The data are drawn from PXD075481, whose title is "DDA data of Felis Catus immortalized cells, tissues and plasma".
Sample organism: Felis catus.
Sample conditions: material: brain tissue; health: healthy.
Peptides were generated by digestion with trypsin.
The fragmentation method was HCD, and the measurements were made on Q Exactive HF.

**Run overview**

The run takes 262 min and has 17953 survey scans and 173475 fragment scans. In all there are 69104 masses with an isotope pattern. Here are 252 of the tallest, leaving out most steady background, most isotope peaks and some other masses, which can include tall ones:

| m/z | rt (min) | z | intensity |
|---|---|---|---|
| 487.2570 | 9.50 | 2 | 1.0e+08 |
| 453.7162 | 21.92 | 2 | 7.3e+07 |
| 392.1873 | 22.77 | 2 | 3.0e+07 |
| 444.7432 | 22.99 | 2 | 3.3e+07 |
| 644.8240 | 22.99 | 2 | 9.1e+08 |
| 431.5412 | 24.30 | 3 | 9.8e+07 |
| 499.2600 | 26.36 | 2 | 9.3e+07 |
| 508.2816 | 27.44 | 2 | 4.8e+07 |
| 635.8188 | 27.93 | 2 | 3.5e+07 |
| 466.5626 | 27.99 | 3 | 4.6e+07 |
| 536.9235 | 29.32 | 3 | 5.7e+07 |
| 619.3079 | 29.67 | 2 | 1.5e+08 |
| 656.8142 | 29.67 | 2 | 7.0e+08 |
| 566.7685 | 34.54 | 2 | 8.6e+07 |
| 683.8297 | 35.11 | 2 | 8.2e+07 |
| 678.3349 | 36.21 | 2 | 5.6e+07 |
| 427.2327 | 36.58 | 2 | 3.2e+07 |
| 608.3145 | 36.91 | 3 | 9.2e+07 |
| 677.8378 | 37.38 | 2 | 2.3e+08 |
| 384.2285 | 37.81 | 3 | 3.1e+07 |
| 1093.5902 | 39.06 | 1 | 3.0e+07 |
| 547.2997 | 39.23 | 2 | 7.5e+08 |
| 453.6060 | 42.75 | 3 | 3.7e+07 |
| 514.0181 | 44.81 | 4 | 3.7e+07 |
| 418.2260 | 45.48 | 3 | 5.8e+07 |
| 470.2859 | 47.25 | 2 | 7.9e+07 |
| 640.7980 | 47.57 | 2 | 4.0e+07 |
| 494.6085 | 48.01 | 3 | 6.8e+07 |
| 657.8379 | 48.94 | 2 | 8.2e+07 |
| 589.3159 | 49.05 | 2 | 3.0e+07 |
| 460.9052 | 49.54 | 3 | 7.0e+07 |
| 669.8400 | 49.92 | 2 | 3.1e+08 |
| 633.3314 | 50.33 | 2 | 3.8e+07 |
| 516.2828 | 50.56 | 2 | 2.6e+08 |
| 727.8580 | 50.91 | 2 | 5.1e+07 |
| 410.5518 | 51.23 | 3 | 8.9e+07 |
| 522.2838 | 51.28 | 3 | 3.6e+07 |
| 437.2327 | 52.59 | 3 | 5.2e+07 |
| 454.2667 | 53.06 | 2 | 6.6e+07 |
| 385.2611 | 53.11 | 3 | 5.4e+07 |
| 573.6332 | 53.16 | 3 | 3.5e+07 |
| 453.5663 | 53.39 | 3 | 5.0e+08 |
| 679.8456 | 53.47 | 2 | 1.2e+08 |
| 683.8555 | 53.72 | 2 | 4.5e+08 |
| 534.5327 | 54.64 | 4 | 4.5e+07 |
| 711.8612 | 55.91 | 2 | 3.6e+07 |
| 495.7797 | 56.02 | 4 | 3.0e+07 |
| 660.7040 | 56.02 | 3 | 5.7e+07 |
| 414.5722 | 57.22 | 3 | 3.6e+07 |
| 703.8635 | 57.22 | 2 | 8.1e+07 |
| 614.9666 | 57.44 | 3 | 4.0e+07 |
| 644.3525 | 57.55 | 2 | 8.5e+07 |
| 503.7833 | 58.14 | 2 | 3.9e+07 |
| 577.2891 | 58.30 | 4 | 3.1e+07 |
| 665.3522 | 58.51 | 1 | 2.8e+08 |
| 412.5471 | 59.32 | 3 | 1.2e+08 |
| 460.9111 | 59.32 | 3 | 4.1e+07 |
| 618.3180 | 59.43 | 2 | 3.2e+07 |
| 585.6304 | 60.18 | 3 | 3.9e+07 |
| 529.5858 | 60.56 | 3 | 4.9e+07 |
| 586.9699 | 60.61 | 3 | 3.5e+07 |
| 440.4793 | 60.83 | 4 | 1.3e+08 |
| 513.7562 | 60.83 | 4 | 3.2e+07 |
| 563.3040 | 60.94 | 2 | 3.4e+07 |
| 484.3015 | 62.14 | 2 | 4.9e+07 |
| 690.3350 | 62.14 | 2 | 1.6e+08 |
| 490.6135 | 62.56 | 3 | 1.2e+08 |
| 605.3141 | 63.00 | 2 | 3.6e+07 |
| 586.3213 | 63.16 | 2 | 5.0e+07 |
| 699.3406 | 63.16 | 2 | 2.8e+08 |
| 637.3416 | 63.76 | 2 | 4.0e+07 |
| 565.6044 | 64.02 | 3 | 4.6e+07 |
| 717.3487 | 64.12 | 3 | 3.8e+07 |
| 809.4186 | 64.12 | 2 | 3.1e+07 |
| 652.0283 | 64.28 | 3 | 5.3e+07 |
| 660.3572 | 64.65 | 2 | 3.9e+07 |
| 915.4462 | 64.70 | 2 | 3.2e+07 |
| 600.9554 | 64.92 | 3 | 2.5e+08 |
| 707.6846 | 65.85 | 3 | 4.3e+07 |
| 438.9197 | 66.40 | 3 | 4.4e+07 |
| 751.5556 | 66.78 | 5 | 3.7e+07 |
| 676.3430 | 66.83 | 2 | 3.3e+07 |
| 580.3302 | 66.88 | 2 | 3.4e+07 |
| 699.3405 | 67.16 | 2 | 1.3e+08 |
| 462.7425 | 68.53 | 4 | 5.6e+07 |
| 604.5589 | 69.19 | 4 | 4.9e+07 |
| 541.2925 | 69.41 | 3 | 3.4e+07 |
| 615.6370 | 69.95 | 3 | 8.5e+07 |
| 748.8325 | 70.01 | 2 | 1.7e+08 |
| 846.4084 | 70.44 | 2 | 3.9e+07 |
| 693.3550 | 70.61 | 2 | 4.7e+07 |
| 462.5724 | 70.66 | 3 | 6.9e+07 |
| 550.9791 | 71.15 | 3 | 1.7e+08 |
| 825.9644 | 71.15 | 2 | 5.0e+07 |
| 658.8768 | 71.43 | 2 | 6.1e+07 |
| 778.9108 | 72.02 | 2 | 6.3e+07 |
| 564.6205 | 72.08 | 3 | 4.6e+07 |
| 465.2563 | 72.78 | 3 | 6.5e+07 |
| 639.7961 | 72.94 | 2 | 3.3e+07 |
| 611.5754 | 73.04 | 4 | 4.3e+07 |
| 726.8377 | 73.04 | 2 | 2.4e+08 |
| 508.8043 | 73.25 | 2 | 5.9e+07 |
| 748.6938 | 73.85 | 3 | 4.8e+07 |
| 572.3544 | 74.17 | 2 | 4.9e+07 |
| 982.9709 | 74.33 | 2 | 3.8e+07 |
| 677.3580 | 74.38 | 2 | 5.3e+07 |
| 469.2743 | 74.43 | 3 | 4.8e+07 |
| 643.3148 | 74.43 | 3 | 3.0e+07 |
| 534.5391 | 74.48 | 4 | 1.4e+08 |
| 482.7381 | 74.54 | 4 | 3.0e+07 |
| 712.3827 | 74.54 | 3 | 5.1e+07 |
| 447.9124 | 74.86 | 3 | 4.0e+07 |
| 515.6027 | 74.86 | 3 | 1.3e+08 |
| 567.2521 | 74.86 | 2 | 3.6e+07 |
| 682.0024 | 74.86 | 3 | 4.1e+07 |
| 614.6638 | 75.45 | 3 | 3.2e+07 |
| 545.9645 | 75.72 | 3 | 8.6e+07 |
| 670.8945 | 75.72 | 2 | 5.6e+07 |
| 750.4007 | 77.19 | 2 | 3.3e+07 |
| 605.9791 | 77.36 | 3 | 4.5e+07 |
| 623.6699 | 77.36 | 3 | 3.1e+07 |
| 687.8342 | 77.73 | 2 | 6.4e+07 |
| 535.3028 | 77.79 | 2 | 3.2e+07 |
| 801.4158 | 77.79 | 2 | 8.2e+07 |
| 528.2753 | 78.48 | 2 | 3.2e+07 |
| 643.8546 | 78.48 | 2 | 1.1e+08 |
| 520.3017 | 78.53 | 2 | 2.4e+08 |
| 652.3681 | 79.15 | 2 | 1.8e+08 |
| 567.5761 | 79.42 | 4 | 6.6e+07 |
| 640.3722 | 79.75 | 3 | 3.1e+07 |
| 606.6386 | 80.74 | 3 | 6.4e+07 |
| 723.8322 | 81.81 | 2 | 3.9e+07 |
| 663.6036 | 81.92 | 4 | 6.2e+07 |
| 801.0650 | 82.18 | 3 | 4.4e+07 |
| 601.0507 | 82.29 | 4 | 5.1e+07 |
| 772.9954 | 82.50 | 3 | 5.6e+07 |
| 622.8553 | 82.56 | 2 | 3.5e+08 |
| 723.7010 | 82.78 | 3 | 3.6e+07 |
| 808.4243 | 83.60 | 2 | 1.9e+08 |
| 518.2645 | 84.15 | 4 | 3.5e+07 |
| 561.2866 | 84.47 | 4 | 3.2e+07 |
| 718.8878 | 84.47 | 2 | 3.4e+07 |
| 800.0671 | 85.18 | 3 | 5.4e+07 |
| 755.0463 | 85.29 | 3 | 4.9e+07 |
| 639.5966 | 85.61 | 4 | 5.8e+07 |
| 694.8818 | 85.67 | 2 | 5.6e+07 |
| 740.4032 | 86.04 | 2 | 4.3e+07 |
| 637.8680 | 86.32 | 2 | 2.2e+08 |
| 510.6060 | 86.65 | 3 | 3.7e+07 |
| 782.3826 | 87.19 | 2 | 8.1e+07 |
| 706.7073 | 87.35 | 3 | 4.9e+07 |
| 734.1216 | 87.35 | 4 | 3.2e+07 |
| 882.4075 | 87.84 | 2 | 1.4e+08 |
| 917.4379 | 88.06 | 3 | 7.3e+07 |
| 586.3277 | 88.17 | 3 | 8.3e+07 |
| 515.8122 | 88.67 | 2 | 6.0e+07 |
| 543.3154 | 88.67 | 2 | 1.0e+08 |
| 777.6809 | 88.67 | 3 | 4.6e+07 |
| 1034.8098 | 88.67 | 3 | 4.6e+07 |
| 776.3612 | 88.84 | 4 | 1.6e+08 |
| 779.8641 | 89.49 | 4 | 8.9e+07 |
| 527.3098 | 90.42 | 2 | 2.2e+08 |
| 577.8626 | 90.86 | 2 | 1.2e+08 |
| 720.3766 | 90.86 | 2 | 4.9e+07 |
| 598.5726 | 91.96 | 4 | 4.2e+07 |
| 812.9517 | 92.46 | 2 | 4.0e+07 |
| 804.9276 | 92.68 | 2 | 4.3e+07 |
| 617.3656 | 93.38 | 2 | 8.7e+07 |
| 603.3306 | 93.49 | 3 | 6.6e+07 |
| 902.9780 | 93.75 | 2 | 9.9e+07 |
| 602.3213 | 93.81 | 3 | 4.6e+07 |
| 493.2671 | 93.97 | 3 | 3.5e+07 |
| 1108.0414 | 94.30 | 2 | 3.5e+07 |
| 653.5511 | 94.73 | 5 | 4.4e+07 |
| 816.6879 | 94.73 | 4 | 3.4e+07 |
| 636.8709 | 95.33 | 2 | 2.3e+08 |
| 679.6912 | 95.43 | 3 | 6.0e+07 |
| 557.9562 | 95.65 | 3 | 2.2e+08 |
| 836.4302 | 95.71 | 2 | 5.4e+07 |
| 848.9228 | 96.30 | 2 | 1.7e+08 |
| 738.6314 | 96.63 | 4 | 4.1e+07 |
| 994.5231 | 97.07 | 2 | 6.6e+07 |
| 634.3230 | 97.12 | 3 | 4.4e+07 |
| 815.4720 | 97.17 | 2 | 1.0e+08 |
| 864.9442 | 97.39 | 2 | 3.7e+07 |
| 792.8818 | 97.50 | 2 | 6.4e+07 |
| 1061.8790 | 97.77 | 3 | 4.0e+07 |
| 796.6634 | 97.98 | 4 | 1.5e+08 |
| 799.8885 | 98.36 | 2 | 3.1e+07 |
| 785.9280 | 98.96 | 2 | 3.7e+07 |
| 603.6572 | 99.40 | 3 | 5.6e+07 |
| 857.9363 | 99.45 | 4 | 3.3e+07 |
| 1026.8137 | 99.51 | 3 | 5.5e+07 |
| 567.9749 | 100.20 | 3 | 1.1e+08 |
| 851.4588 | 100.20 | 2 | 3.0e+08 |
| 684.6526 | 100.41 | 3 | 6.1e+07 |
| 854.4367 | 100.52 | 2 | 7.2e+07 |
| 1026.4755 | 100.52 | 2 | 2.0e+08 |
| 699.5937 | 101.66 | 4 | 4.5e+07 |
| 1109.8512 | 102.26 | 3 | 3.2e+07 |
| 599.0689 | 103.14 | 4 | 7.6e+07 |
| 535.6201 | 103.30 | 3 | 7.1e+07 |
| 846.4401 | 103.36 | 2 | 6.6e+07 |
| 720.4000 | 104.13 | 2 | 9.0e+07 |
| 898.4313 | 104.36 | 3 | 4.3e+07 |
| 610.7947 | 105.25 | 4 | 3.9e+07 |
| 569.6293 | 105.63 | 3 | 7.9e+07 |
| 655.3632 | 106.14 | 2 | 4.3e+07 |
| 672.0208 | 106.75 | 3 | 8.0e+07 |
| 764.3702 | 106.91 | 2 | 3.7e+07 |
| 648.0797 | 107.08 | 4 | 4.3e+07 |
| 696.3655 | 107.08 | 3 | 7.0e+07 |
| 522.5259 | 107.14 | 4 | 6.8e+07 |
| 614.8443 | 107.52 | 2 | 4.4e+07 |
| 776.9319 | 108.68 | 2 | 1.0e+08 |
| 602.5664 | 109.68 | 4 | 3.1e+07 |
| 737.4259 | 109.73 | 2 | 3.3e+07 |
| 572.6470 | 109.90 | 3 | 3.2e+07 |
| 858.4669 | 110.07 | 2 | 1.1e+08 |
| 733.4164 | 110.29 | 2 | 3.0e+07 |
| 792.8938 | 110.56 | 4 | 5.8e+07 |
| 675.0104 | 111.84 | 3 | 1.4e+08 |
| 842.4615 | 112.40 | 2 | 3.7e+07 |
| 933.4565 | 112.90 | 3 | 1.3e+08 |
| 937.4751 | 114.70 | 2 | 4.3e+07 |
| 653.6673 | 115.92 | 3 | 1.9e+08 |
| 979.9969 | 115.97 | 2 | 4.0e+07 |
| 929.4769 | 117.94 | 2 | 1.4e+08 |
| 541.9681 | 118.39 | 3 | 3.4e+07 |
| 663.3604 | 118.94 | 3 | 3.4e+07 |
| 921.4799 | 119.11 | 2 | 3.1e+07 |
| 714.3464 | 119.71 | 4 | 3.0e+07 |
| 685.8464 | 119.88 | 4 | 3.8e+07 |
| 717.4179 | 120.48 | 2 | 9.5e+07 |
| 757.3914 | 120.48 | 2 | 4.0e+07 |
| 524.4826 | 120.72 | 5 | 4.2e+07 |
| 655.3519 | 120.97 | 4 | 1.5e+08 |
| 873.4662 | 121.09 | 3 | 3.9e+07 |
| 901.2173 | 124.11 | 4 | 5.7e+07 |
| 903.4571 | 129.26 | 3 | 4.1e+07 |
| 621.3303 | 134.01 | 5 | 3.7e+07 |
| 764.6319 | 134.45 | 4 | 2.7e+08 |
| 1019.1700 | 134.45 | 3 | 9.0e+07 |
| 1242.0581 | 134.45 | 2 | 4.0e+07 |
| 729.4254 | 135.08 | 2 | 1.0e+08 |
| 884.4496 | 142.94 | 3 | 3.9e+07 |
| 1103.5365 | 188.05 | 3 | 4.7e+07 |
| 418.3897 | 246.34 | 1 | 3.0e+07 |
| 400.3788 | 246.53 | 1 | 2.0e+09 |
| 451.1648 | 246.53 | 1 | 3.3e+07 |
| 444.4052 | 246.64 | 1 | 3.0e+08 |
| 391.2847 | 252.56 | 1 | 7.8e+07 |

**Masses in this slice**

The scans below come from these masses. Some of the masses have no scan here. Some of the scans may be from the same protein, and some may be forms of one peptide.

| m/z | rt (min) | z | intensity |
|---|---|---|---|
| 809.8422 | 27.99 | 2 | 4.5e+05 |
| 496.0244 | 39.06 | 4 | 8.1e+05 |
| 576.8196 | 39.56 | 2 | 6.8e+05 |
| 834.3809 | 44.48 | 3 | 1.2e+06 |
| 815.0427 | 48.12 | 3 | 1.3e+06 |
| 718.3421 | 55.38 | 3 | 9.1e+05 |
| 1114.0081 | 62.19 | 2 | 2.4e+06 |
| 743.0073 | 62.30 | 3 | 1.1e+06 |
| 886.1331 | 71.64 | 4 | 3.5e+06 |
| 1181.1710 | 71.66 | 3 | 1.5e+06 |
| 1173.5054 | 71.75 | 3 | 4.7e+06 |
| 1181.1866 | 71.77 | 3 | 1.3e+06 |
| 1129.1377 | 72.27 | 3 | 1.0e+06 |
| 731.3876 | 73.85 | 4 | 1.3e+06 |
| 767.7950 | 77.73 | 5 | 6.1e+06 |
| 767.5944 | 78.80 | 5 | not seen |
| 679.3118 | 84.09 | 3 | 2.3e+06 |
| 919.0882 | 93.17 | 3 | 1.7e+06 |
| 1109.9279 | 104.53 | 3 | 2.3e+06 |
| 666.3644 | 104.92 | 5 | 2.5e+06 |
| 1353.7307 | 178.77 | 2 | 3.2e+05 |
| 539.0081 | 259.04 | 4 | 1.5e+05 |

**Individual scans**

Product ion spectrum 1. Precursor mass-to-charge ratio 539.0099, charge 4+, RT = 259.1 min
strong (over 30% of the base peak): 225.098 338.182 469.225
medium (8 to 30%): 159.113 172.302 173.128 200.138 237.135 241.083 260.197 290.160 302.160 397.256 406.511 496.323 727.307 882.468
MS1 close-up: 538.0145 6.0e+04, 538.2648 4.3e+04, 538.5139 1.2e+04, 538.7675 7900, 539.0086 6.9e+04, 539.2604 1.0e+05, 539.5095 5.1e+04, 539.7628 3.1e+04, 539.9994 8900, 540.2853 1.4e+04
Match: HSLMEEEESAKAEADVHIK
Chance of being right: 0.90
Annotation:
y2	260.197
y3	397.256
y4	496.323
y8	882.468
b2	225.098
b3	338.182
b4	469.225
b6	727.307
AK internal	200.138
VH internal	237.135

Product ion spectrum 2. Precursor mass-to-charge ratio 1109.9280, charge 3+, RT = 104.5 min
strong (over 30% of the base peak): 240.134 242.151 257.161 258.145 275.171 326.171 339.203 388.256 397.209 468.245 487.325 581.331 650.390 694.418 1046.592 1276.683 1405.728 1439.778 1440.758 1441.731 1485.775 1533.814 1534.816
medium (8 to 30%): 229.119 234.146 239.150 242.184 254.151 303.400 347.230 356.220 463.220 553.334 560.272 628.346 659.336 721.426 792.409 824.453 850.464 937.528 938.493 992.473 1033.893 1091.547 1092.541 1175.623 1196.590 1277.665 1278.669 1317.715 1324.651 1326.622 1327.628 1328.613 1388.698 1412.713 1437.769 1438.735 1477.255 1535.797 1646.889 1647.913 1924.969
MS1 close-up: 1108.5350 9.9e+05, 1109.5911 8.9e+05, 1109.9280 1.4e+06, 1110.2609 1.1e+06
Match: DIKPQLELIEDEEKLKETEPVEAYVLQK at M+1
Chance of being right: 0.99
Annotation:
y2	275.171
y3	388.256
y4	487.325
y5	650.390
y6	721.426
y7	850.464
y9	1046.592
y10	1175.623
y11	1276.683
y12	1405.728
y13	1533.814
y14	1646.889
y25(2+)	1485.775
b2	229.119
b7	824.453
b8	937.528
y2-18	257.161
y2-17	258.145
y12-17	1388.698
y25-17(2+)	1477.255
b3-18	339.203
b10-18(2+)	581.331
b11-17	1277.665
QL internal	242.151
EPV internal	326.171
LEL internal	356.220
PVEA internal	397.209
VEAY internal	463.220
PQLE internal	468.245
PVEAY internal	560.272
PQLELI internal	694.418
b11-17+i	1278.669
y13+i	1534.816

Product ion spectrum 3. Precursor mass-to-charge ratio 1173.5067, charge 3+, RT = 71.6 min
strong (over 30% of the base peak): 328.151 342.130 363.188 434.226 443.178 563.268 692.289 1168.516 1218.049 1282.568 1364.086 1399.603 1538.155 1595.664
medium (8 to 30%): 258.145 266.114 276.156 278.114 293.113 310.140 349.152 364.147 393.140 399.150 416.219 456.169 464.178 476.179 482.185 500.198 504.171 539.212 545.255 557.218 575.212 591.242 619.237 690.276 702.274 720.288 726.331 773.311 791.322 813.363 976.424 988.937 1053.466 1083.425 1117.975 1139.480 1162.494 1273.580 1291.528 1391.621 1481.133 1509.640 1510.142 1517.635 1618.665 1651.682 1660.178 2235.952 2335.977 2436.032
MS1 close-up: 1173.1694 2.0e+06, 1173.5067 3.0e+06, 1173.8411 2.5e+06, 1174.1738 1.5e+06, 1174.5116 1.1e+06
Match: TPEDGGYAYEVTEETTRTPEEGEYSYEASEK at M+1
Chance of being right: 0.99
Annotation:
y2	276.156
y3	363.188
y4	434.226
y5	563.268
y6	726.331
y7	813.363
y8	976.424
y10	1162.494
y11	1291.528
y13	1517.635
y14	1618.665
y17(2+)	988.937
y18(2+)	1053.466
y19(2+)	1117.975
y20	2335.977
y20(2+)	1168.516
y21(2+)	1218.049
y22(2+)	1282.568
y23(2+)	1364.086
y24(2+)	1399.603
y25(2+)	1481.133
y26(2+)	1509.640
y27(2+)	1538.155
y28(2+)	1595.664
y29(2+)	1660.178
y30(3+)	1139.480
b3	328.151
b4	443.178
b5	500.198
b6	557.218
b7	720.288
b8	791.322
b10	1083.425
y2-18	258.145
y4-18	416.219
y5-18	545.255
y22-18(2+)	1273.580
y29-17(2+)	1651.682
b3-18	310.140
b5-18	482.185
b6-18	539.212
b7-18	702.274
b8-18	773.311
a7	692.289
GGY internal	278.114
YE internal	293.113
PED internal	342.130
GGYA internal	349.152
AYE internal	364.147
DGGY internal	393.140
PEDG internal	399.150
PEDGG internal	456.169
PEDGGY internal	619.237
y26(2+)+i	1510.142

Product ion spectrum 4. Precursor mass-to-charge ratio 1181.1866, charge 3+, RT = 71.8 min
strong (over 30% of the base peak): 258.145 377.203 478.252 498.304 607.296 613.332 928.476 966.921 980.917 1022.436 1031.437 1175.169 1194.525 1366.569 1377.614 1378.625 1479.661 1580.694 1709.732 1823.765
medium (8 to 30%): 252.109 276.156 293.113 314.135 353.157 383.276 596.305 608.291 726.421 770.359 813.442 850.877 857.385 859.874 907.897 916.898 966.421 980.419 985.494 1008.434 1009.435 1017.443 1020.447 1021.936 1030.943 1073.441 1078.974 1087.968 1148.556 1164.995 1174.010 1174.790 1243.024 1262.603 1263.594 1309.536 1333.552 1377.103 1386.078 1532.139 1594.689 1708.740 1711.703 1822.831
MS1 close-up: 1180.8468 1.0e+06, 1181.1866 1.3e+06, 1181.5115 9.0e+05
Match: RLLDDISN[Deamidated]GYDDSEDGGHTLGDSSYSYETTEK at M+1
Chance of being right: 0.90
Annotation:
y2	276.156
y3	377.203
y4	478.252
y5	607.296
y6	770.359
y7	857.385
y8	1020.447
y10	1194.525
y11	1309.536
y12	1366.569
y13	1479.661
y14	1580.694
b3	383.276
b4	498.304
b5	613.332
b6	726.421
b7	813.442
b8	928.476
b9	985.494
b10	1148.556
b11	1263.594
b12	1378.625
b14	1594.689
b15	1709.732
b17	1823.765
b18(2+)	980.917
b19(2+)	1031.437
b20(2+)	1087.968
b22(2+)	1174.010
b26(2+)	1386.078
b28(2+)	1532.139
y2-18	258.145
y15-17(2+)	850.877
y17-17(2+)	907.897
y20-17(2+)	1073.441
b5-17	596.305
b19-18(2+)	1022.436
b20-18(2+)	1078.974
b22-18(2+)	1164.995
b25-18(2+)	1333.552
b26-18(2+)	1377.103
prec-17(3+)	1175.169
GGH internal	252.109
YE internal	293.113
GGHT internal	353.157
b26-18(2+)+i	1377.614

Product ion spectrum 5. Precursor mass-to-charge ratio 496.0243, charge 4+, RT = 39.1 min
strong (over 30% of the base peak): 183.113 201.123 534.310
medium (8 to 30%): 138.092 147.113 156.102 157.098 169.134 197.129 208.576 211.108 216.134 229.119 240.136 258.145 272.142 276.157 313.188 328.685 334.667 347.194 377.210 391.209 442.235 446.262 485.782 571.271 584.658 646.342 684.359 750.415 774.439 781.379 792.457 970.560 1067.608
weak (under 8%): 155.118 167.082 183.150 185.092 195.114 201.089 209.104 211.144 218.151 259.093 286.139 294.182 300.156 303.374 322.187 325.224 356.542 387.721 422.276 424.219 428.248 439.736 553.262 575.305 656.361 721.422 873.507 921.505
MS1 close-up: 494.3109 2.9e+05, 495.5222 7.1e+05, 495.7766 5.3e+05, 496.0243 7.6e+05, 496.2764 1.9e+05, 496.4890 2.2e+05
Match: EVPSKEELPPVKAEVAEK at M+2
Chance of being right: 0.99
Annotation:
y1	147.113
y2	276.157
y3	347.194
y4	446.262
y5	575.305
y6	646.342
y7	774.439
y7(2+)	387.721
y8	873.507
y9	970.560
y9(2+)	485.782
y10	1067.608
y10(2+)	534.310
y10(3+)	356.542
b2	229.119
y2-18	258.145
y4-18	428.248
b2-18	211.108
b7-18	781.379
a2	201.123
PS-28 internal	157.098
PS-18 internal	167.082
VP-28 internal	169.134
LP-28 internal	183.150
PS internal	185.092
PP internal	195.114
VP internal	197.129
AE internal	201.089
LP internal	211.144
SK internal	216.134
EE internal	259.093
PPV internal	294.182
AEV internal	300.156
PSK internal	313.188
PVK internal	325.224
PPVK internal	422.276
PSKEE internal	571.271
PSKEEL internal	684.359

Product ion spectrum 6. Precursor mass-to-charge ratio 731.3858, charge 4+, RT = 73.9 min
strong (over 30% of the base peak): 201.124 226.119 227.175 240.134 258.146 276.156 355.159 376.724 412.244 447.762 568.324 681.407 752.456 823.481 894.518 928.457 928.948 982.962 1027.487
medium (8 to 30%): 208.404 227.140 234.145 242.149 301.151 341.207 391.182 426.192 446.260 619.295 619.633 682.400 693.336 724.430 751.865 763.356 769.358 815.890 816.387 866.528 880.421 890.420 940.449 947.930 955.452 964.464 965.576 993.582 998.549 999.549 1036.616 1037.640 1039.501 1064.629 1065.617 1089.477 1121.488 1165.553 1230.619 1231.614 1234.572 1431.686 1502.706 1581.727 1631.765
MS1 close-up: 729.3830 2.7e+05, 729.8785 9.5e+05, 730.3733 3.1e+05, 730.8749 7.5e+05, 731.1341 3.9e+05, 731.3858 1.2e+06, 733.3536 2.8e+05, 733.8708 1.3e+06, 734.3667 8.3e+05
Match: VRPGSALAAAVAPQEAAEPVRDVSWDEK at M+3
Chance of being right: 0.65
Alternatives: VRPGSALAAAVAPQ[Deamidated]EAAEPVRDVSWDEK at M+2 - 0.25
Annotation, taking the likeliest candidate:
y2	276.156
y3	391.182
y6	763.356
y10	1230.619
y14(2+)	815.890
y16(2+)	928.457
y16(3+)	619.295
b6	568.324
b7	681.407
b7(2+)	341.207
b8(2+)	376.724
b9	823.481
b9(2+)	412.244
b10	894.518
b10(2+)	447.762
b11	993.582
b12	1064.629
y2-18	258.146
y17-17(2+)	955.452
a10	866.528
PQ internal	226.119
AAV internal	242.149
PQE internal	355.159
y16(3+)+i	619.633
y14(2+)+i	816.387
y10+i	1231.614

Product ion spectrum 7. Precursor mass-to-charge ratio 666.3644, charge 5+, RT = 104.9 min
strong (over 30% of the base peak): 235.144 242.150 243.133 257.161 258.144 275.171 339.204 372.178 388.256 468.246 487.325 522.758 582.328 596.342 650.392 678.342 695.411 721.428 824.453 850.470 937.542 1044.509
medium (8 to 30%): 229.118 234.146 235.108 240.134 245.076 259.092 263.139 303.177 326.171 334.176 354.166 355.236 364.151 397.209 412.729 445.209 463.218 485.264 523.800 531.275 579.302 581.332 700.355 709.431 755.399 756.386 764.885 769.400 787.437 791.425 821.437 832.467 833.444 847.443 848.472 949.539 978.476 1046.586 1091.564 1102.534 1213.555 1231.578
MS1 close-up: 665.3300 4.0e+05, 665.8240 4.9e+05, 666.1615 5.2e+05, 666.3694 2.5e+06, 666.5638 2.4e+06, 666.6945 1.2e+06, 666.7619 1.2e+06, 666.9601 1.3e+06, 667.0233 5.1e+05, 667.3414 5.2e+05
Match: DIKPQLELIEDEEKLKETEPVEAYVLQK at M+1
Chance of being right: 0.90
Annotation:
y2	275.171
y3	388.256
y4	487.325
y5	650.392
y6	721.428
y7	850.470
y8	949.539
y9	1046.586
y9(2+)	523.800
b2	229.118
b5	582.328
b6	695.411
b7	824.453
b7(2+)	412.729
b8	937.542
y2-18	257.161
y2-17	258.144
y7-18	832.467
y7-17	833.444
b3-18	339.204
b10-18(2+)	581.332
AY internal	235.108
YV-28 internal	235.144
QL internal	242.150
LE internal	243.133
ED internal	245.076
EE internal	259.092
YV internal	263.139
EPV internal	326.171
AYV internal	334.176
EAY internal	364.151
PVEA internal	397.209
VEAY internal	463.218
PQLE internal	468.246
ELIE internal	485.264

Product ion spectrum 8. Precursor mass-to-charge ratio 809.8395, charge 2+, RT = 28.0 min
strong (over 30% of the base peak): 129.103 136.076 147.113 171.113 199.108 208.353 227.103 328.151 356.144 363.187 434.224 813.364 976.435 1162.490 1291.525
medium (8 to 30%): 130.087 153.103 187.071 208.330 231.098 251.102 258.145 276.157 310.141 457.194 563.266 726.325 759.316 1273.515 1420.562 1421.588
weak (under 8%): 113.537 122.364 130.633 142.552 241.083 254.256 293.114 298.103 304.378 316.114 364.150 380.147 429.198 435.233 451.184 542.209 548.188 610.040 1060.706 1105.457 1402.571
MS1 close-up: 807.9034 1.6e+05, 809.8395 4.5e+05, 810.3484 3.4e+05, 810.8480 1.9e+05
Match: TPEEGEYSYEASEK
Chance of being right: 0.99
Annotation:
y1	147.113
y2	276.157
y3	363.187
y4	434.224
y5	563.266
y6	726.325
y7	813.364
y8	976.435
y9	1105.457
y10	1162.490
y11	1291.525
y12	1420.562
y13(2+)	759.316
b2	199.108
b3	328.151
b4	457.194
y1-18	129.103
y1-17	130.087
y2-18	258.145
y11-18	1273.515
y12-18	1402.571
b3-18	310.141
a2	171.113
a4	429.198
EG internal	187.071
PE internal	227.103
YS internal	251.102
EY internal	293.114
EEG-18 internal	298.103
EEG internal	316.114
PEE internal	356.144
YEA internal	364.150
EYS internal	380.147
SYEA internal	451.184
PEEGE internal	542.209
imm. Y	136.076

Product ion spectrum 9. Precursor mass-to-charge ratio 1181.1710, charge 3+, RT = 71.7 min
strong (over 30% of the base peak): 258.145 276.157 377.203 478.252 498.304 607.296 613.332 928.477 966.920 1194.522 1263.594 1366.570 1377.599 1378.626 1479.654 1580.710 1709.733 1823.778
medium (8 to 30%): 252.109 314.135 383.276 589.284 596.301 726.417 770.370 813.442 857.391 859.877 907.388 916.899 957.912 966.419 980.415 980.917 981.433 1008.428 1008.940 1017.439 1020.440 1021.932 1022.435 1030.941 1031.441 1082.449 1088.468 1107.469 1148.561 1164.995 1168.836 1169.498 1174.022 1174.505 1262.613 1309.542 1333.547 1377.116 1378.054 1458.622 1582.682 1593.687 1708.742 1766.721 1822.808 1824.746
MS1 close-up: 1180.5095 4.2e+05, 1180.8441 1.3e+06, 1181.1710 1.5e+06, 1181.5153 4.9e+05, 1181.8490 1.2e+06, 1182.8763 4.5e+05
Match: RLLDDISN[Deamidated]GYDDSEDGGHTLGDSSYSYETTEK at M+1
Chance of being right: 0.90
Annotation:
y2	276.157
y3	377.203
y4	478.252
y5	607.296
y6	770.370
y7	857.391
y8	1020.440
y10	1194.522
y11	1309.542
y12	1366.570
y13	1479.654
y14	1580.710
b3	383.276
b4	498.304
b5	613.332
b6	726.417
b7	813.442
b8	928.477
b10	1148.561
b11	1263.594
b12	1378.626
b15	1709.733
b16	1766.721
b17	1823.778
b18(2+)	980.917
b19(2+)	1031.441
b22(2+)	1174.022
b29(2+)	1582.682
y2-18	258.145
y5-18	589.284
y17-18(2+)	907.388
b5-17	596.301
b19-18(2+)	1022.435
b22-18(2+)	1164.995
b25-18(2+)	1333.547
b27-18(2+)	1458.622
GGH internal	252.109

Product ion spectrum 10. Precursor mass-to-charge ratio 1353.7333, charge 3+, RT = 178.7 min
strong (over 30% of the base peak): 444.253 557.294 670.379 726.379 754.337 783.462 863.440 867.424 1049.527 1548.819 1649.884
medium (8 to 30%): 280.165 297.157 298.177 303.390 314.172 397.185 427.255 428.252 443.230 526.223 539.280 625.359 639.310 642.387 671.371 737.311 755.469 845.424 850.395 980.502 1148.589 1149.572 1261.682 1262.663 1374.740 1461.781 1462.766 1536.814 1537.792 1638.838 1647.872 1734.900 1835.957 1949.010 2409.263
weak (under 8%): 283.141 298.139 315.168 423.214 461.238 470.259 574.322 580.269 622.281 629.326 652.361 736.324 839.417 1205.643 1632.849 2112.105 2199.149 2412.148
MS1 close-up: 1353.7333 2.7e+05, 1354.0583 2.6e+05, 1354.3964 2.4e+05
Match: DKAELILPNGQEIDIPISYLTSVSSLIVWHPANPAEK at M+1
Chance of being right: 0.85
Alternatives: DKAELILPN[Deamidated]GQEIDIPISYLTSVSSLIVWHPANPAEK - 0.10
Annotation, taking the likeliest candidate:
y4	444.253
y6	629.326
y7	726.379
y8	863.440
y9	1049.527
y10	1148.589
y11	1261.682
y12	1374.740
y13	1461.781
y14	1548.819
y15	1647.872
y16	1734.900
y17	1835.957
y19	2112.105
y20	2199.149
y22	2409.263
b3	315.168
b5	557.294
b6	670.379
b7	783.462
b14	1536.814
b15	1649.884
y8-18	845.424
y8-18(2+)	423.214
b3-18	297.157
b3-17	298.139
b5-18	539.280
b6-18	652.361
b15-17	1632.849
a6	642.387
a7	755.469
PIS-18 internal	280.165
PAN internal	283.141
PIS internal	298.177
AEL internal	314.172
PNGQ internal	397.185
AELI internal	427.255
PISY internal	461.238
PNGQE internal	526.223
PISYL internal	574.322
PANPAE internal	580.269
PNGQEI internal	639.310

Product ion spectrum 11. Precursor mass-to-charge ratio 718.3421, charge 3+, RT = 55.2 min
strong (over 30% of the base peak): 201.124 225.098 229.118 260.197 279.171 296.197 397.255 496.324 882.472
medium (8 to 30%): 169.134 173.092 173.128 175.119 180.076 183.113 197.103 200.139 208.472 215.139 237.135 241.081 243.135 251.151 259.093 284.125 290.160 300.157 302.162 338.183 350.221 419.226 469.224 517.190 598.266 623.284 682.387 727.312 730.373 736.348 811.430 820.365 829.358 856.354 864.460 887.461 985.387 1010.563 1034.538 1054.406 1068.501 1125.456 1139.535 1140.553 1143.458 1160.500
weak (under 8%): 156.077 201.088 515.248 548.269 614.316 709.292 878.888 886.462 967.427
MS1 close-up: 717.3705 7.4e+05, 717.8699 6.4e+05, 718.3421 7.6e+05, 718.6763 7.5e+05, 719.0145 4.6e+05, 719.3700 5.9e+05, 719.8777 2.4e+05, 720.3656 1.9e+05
Same neutral mass as scan 1, in a different charge state, but 204 min earlier. Recurring here: scan 1's b2, b3, b4, b6, y2, y3, y4 and y8.
Match: HSLMEEEESAKAEADVHIK
Chance of being right: 0.99
Annotation:
y2	260.197
y3	397.255
y4	496.324
y6	682.387
y7	811.430
y8	882.472
y9	1010.563
b2	225.098
b3	338.183
b4	469.224
b5	598.266
b6	727.312
b7	856.354
b8	985.387
b10	1143.458
b15(2+)	829.358
b16(2+)	878.888
y8-18	864.460
b6-18	709.292
b9-18	1054.406
b10-18	1125.456
a2	197.103
AE-28 internal	173.092
SL-28 internal	173.128
SL-18 internal	183.113
AK internal	200.139
AE internal	201.088
SL internal	201.124
VH internal	237.135
EE-18 internal	241.081
HI internal	251.151
EE internal	259.093
VHI internal	350.221

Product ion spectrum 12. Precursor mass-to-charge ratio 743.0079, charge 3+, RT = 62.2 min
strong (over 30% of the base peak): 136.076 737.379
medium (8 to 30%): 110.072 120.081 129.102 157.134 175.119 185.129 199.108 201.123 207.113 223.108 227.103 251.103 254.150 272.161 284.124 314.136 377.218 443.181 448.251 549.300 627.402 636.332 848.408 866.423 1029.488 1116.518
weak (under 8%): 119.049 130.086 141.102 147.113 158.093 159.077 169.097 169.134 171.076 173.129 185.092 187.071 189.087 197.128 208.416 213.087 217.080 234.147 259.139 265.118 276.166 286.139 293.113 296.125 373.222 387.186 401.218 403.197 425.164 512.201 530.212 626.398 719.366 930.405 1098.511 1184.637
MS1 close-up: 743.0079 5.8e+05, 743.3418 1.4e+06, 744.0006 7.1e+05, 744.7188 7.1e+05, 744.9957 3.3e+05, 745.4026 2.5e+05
Match: IASFPESESYSYETSTATTR
Chance of being right: 0.99
Annotation:
y1	175.119
y2	276.166
y3	377.218
y4	448.251
y5	549.300
y6	636.332
y7	737.379
y8	866.423
y9	1029.488
y10	1116.518
b2	185.129
b3	272.161
y1-17	158.093
y2-17	259.139
y7-18	719.366
y8-18	848.408
y10-18	1098.511
b3-18	254.150
b4-18	401.218
a2	157.134
AS internal	159.077
TS-18 internal	171.076
TS internal	189.087
PE-28 internal	199.108
ES internal	217.080
SY-28 internal	223.108
PE internal	227.103
SY internal	251.103
YE-28 internal	265.118
YE internal	293.113
PES-18 internal	296.125
PES internal	314.136
ASFP internal	403.197
PESE internal	443.181
PESES internal	530.212
imm. F	120.081
imm. Y	136.076

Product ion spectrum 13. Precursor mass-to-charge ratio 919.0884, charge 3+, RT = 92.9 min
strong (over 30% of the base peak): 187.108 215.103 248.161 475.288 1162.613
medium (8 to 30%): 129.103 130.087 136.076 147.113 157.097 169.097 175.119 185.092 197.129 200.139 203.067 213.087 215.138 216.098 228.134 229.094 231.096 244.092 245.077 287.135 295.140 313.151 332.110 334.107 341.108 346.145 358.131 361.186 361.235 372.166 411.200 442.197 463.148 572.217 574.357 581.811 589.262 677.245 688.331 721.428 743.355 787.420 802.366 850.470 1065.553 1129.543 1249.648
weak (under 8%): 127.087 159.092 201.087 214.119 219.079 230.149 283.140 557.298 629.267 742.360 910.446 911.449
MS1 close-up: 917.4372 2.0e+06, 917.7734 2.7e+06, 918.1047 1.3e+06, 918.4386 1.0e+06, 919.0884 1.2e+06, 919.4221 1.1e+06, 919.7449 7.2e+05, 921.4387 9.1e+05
Match: DVMSDEINNEETESPSQEFVNITK
Chance of being right: 0.99
Annotation:
y1	147.113
y2	248.161
y4	475.288
y5	574.357
y6	721.428
y7	850.470
y9	1065.553
y10	1162.613
y10(2+)	581.811
y11	1249.648
b2	215.103
b3	346.145
b6	677.245
y1-18	129.103
y1-17	130.087
y2-18	230.149
a2	187.108
SP-28 internal	157.097
SP internal	185.092
IT-18 internal	197.129
IN-28 internal	200.139
SD internal	203.067
ET-18 internal	213.087
VN internal	214.119
IT internal	215.138
SQ internal	216.098
MS internal	219.079
IN internal	228.134
NN internal	229.094
ET internal	231.096
NE internal	244.092
DE internal	245.077
PSQ-18 internal	295.140
PSQ internal	313.151
SDE internal	332.110
MSD internal	334.107
FVN internal	361.186
PSQE internal	442.197
MSDE internal	463.148
PSQEF internal	589.262
PSQEFV internal	688.331

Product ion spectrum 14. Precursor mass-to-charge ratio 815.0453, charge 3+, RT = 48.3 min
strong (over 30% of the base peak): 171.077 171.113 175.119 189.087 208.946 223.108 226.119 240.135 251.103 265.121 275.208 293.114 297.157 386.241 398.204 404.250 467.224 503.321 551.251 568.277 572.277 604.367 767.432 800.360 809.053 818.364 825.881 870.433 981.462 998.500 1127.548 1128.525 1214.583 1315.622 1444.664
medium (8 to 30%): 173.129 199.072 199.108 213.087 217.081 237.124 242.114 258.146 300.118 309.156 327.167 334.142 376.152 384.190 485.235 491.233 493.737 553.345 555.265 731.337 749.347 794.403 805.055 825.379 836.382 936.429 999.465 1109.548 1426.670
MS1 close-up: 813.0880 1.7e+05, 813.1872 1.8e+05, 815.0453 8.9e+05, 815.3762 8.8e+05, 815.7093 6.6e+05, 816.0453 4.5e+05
Match: TPQASTYSYETSEQCYTVEKK
Chance of being right: 0.80
Alternatives: PTQASTYSYETSEQCYTVEKK - 0.15
Annotation, taking the likeliest candidate:
y2	275.208
y3	404.250
y4	503.321
y5	604.367
y6	767.432
y7	870.433
y8	998.500
y9	1127.548
y10	1214.583
y11	1315.622
y12	1444.664
b2	199.108
b3	327.167
b4	398.204
b5	485.235
b7	749.347
b8	836.382
y3-18	386.241
y9-18(2+)	555.265
b3-18	309.156
b5-18	467.224
b6-18	568.277
b7-18	731.337
b8-18	818.364
a2	171.113
ST-18 internal	171.077
ST internal	189.087
SE-18 internal	199.072
SE internal	217.081
YS-28 internal	223.108
PQ internal	226.119
TY-28 internal	237.124
EK-18 internal	240.135
YS internal	251.103
EK internal	258.146
TY internal	265.121
YE internal	293.114
PQA internal	297.157
PQAS internal	384.190

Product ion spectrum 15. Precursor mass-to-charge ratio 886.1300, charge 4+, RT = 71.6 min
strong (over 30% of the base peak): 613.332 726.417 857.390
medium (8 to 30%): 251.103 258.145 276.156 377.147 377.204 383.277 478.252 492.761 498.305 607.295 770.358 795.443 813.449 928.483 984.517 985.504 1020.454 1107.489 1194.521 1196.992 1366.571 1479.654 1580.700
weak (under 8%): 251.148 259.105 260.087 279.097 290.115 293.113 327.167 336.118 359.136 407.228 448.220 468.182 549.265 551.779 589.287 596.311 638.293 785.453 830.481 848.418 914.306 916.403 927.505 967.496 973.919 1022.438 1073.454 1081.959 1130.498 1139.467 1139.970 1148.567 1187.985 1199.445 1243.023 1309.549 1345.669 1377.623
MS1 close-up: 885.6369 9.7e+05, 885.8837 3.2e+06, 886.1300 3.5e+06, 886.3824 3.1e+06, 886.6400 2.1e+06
Match: RLLDDISN[Deamidated]GYDDSEDGGHTLGDSSYSYETTEK at M+1
Chance of being right: 0.50
Alternatives: RLLDDISNGYDDSEDGGHTLGDSSYSYETTEK at M+2 - 0.40
Annotation, taking the likeliest candidate:
y2	276.156
y3	377.204
y4	478.252
y5	607.295
y6	770.358
y7	857.390
y8	1020.454
y9	1107.489
y10	1194.521
y11	1309.549
y12	1366.571
y13	1479.654
y14	1580.700
y17(2+)	916.403
y18(2+)	973.919
y20(2+)	1081.959
y21(2+)	1139.467
y22(2+)	1196.992
b3	383.277
b4	498.305
b5	613.332
b6	726.417
b7	813.449
b7(2+)	407.228
b8	928.483
b9	985.504
b10	1148.567
y2-18	258.145
y5-18	589.287
y22-18(2+)	1187.985
b5-17	596.311
b7-18	795.443
b9-18	967.496
b19-18(2+)	1022.438
a7	785.453
SY internal	251.103
SN[Deamidated]G internal	260.087
YD internal	279.097
YE internal	293.113
N[Deamidated]GY internal	336.118
y21(2+)+i	1139.970

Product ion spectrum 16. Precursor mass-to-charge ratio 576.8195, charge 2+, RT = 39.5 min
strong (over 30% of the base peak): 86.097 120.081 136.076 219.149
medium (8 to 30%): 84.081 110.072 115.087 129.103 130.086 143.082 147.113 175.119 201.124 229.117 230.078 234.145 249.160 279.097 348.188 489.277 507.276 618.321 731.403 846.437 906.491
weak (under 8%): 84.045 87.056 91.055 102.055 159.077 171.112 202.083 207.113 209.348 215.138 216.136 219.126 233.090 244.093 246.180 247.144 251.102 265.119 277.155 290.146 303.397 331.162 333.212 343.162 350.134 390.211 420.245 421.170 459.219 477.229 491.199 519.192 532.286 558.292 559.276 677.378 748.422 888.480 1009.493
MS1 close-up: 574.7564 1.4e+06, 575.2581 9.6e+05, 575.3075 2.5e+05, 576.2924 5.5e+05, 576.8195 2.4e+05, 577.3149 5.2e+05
Match: FVGTAGLSSSVK
Chance of being right: 0.99
Annotation:
y1	147.113
y2	246.180
y3	333.212
y4	420.245
y5	507.276
y7	677.378
y8	748.422
y10	906.491
b2	247.144
y1-18	129.103
y1-17	130.086
y8-17	731.403
y10-18	888.480
a2	219.149
imm. K-17	84.081
imm. L/I	86.097
imm. F	120.081
Looks chimeric with: AAYDIEVNTR/2 at m/z 576.29, with b2 143.082, y1 175.119, y3 390.211, b4 421.170, y4 489.277, y5 618.321, y7 846.437, y8 1009.493

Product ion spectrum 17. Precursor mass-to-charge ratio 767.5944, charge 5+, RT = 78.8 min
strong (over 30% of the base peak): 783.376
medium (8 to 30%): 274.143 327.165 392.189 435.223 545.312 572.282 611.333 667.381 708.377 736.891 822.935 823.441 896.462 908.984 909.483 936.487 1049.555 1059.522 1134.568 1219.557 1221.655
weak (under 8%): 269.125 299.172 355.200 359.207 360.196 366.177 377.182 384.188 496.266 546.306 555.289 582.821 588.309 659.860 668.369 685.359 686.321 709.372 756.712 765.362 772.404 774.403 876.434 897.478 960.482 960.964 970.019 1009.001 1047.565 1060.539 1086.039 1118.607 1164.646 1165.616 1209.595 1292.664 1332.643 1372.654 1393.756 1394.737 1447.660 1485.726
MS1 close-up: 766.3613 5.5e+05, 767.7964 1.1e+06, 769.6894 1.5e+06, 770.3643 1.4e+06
Match: TATAGPGNTKPSKPSAVPPGPPVYLDLC[Carbamidomethyl]YIPNHSNSK at M+1
Chance of being right: 0.60
Alternatives: TATAGPGN[Deamidated]TKPSKPSAVPPGPPVYLDLC[Carbamidomethyl]YIPNHSNSK - 0.20
Annotation, taking the likeliest candidate:
y4	435.223
y5	572.282
y6	686.321
y7	783.376
y7(2+)	392.189
y8	896.462
y9	1059.522
y10	1219.557
y11	1332.643
y12	1447.660
y16(2+)	960.482
y17(2+)	1009.001
y19(2+)	1086.039
y20(2+)	1134.568
y20(3+)	756.712
b3	274.143
b20(2+)	908.984
y7-18	765.362
b4-18	327.165
b5-18	384.188
b18-18(2+)	822.935
b18-17(2+)	823.441
PGN internal	269.125
PSAV internal	355.200
PVY internal	360.196
PPGPPV internal	545.312
PVYLD internal	588.309
PPVYLD internal	685.359
b20(2+)+i	909.483

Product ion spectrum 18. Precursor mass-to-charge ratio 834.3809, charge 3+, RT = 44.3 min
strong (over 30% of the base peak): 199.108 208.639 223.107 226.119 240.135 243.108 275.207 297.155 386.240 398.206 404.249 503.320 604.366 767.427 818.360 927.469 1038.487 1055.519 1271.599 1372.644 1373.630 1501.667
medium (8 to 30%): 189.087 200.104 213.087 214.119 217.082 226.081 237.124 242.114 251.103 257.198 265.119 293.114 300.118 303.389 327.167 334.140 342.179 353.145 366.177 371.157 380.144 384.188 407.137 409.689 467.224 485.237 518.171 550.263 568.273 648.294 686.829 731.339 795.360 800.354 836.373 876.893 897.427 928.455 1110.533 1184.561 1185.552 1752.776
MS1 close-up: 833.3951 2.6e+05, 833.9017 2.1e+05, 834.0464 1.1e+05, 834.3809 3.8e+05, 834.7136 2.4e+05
Match: TPQASTYSYETSEQC[Carbamidomethyl]YTVEKK at M+1
Chance of being right: 0.98
Annotation:
y2	275.207
y3	404.249
y4	503.320
y5	604.366
y6	767.427
y7	927.469
y8	1055.519
y9	1184.561
y10	1271.599
y11	1372.644
y11(2+)	686.829
y12	1501.667
b2	199.108
b3	327.167
b4	398.206
b5	485.237
b8	836.373
y2-18	257.198
y3-18	386.240
y8-17	1038.487
b5-18	467.224
b6-18	568.273
b7-18	731.339
b8-18	818.360
ST internal	189.087
QA internal	200.104
SE internal	217.082
YS-28 internal	223.107
PQ internal	226.119
TY-28 internal	237.124
YS internal	251.103
TY internal	265.119
YE internal	293.114
PQA internal	297.155
SYE internal	380.144
PQAS internal	384.188
PQASTY internal	648.294

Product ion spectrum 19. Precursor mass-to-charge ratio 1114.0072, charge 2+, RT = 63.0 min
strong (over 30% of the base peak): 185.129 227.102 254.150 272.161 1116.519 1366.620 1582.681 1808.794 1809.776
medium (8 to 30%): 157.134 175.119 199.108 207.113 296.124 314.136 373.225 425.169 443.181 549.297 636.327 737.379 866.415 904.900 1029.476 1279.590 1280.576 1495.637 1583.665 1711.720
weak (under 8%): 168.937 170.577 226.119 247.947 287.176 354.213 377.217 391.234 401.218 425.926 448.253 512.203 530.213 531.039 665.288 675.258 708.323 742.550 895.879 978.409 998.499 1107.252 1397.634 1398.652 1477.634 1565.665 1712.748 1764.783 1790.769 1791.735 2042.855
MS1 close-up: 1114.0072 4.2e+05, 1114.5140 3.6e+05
Same neutral mass as scan 12, at another charge. The peaks in common include scan 12's y3, y4, y5, y6, y7, y8, y9 and y10.
Match: IASFPESESYSYETSTATTR
Chance of being right: 0.99
Annotation:
y1	175.119
y3	377.217
y4	448.253
y5	549.297
y6	636.327
y7	737.379
y8	866.415
y9	1029.476
y10	1116.519
y11	1279.590
y12	1366.620
y13	1495.637
y14	1582.681
y15	1711.720
y16	1808.794
y16(2+)	904.900
y18	2042.855
b2	185.129
b3	272.161
y13-18	1477.634
y14-17	1565.665
y16-18	1790.769
y16-17	1791.735
y16-18(2+)	895.879
b3-18	254.150
b4-18	401.218
a2	157.134
PE-28 internal	199.108
PE internal	227.102
PES-18 internal	296.124
PES internal	314.136
PESES internal	530.213

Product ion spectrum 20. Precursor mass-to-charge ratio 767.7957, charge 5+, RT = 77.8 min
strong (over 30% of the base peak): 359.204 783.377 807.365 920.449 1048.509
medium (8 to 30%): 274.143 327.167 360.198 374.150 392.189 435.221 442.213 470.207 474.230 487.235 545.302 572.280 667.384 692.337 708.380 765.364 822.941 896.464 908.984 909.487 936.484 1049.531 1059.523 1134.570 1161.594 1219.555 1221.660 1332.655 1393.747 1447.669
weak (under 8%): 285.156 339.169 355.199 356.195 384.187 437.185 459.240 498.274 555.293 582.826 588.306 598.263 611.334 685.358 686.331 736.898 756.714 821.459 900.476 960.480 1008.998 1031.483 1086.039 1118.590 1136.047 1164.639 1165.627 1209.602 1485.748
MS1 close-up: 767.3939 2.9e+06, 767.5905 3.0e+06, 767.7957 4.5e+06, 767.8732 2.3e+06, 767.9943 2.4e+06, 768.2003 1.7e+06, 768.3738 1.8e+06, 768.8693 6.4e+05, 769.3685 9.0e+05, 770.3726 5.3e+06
Match: TATAGPGNTKPSKPSAVPPGPPVYLDLC[Carbamidomethyl]YIPNHSNSK at M+2
Chance of being right: 0.80
Alternatives: TATAGPGN[Deamidated]TKPSKPSAVPPGPPVYLDLC[Carbamidomethyl]YIPNHSNSK at M+1 - 0.10
Annotation, taking the likeliest candidate:
y4	435.221
y5	572.280
y6	686.331
y7	783.377
y7(2+)	392.189
y8	896.464
y9	1059.523
y10	1219.555
y11	1332.655
y12	1447.669
y16(2+)	960.480
y17(2+)	1008.998
y19(2+)	1086.039
y20(2+)	1134.570
y20(3+)	756.714
b3	274.143
b20(2+)	908.984
y7-18	765.364
b4-18	327.167
b5-18	384.187
b18-18(2+)	822.941
b20-17(2+)	900.476
PSAV internal	355.199
LC[Carbamidomethyl]Y internal	437.185
PVYLD internal	588.306
PPVYLD internal	685.358
b20(2+)+i	909.487

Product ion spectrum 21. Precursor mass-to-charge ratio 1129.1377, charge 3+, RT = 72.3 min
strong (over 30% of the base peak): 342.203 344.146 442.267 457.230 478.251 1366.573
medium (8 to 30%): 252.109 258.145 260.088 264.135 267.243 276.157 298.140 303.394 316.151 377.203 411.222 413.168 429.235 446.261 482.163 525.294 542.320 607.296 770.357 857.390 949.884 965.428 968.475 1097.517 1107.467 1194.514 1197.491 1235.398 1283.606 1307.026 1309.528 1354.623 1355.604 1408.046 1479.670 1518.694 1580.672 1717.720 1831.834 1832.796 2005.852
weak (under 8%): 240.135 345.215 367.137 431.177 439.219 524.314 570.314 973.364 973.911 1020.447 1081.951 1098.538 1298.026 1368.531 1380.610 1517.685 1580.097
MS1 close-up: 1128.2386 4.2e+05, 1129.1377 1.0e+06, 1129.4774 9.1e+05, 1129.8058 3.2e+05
Match: LLDDISN[Deamidated]GYDDSEDGGHTLGDSSYSYETTEK at M+1
Chance of being right: 0.85
Annotation:
y2	276.157
y3	377.203
y4	478.251
y5	607.296
y6	770.357
y7	857.390
y8	1020.447
y10	1194.514
y12	1366.573
y13	1479.670
y14	1580.672
y17	1831.834
y18(2+)	973.911
y20(2+)	1081.951
y24(2+)	1307.026
y26(2+)	1408.046
b3	342.203
b4	457.230
b5	570.314
b10	1107.467
b12	1309.528
y2-18	258.145
y24-18(2+)	1298.026
b4-18	439.219
a4	429.235
a5	542.320
GGH internal	252.109
SN[Deamidated]G internal	260.088
DIS-18 internal	298.140
DIS internal	316.151
LDD internal	344.146
DGGH internal	367.137
DDIS internal	431.177

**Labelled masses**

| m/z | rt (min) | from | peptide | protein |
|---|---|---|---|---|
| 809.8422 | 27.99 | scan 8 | TPEEGEYSYEASEK | MAP1B |
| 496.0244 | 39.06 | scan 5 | EVPSKEELPPVKAEVAEK at M+2 | MAP1B |
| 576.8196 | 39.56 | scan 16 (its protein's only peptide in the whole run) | FVGTAGLSSSVK | GPRIN1 (rests on one peptide) |
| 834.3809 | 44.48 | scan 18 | TPQASTYSYETSEQC[Carbamidomethyl]YTVEKK at M+1 | MAP1B |
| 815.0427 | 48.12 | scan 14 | TPQASTYSYETSEQCYTVEKK (uncertain) | MAP1B, if the peptide is right |
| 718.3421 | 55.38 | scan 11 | HSLMEEEESAKAEADVHIK | MAP1B |
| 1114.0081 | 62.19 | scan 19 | IASFPESESYSYETSTATTR | MAP1B |
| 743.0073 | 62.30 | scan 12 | IASFPESESYSYETSTATTR | MAP1B |
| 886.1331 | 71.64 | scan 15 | RLLDDISN[Deamidated]GYDDSEDGGHTLGDSSYSYETTEK at M+1 (uncertain) | MAP1B |
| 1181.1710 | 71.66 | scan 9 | RLLDDISN[Deamidated]GYDDSEDGGHTLGDSSYSYETTEK at M+1 | MAP1B |
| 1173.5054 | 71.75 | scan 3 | TPEDGGYAYEVTEETTRTPEEGEYSYEASEK at M+1 | MAP1B |
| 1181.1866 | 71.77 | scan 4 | RLLDDISN[Deamidated]GYDDSEDGGHTLGDSSYSYETTEK at M+1 | MAP1B |
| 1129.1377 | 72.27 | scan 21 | LLDDISN[Deamidated]GYDDSEDGGHTLGDSSYSYETTEK at M+1 | MAP1B |
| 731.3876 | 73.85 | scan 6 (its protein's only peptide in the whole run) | VRPGSALAAAVAPQEAAEPVRDVSWDEK at M+3 (uncertain) | GPRIN1 (rests on one peptide) |
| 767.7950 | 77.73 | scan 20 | TATAGPGNTKPSKPSAVPPGPPVYLDLC[Carbamidomethyl]YIPNHSNSK at M+2 (uncertain) | MAP1B |
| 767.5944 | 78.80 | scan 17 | TATAGPGNTKPSKPSAVPPGPPVYLDLC[Carbamidomethyl]YIPNHSNSK at M+1 (uncertain) | MAP1B |
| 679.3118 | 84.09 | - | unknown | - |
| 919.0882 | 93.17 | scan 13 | DVMSDEINNEETESPSQEFVNITK | MAP1B |
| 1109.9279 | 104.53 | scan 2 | DIKPQLELIEDEEKLKETEPVEAYVLQK at M+1 | MAP1B |
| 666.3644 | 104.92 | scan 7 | DIKPQLELIEDEEKLKETEPVEAYVLQK at M+1 | MAP1B |
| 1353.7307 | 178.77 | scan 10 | DKAELILPNGQEIDIPISYLTSVSSLIVWHPANPAEK at M+1 | MAP1B |
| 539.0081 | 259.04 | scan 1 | HSLMEEEESAKAEADVHIK | MAP1B |

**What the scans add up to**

- Scans 1, 2, 3, 4, 5, 7, 8, 9, 10, 11, 12, 13, 15, 17, 18, 19, 20 and 21: 12 peptides of Microtubule associated protein 1B (MAP1B, A0ABI7Y8G7). These scans cover residues 447-483, 606-623, 853-880, 969-987, 1141-1164, 1934-1964, 1985-2036, 2054-2074 and 2337-2373 of its 2471 residues. Scan 14 may belong here too.
- Scans 6 and 16: 2 peptides of G protein-regulated inducer of neurite outgrowth C-terminal domain-containing protein (GPRIN1, A0ABI7ZHQ7). These scans cover residues 461-472 and 846-873 of its 963 residues.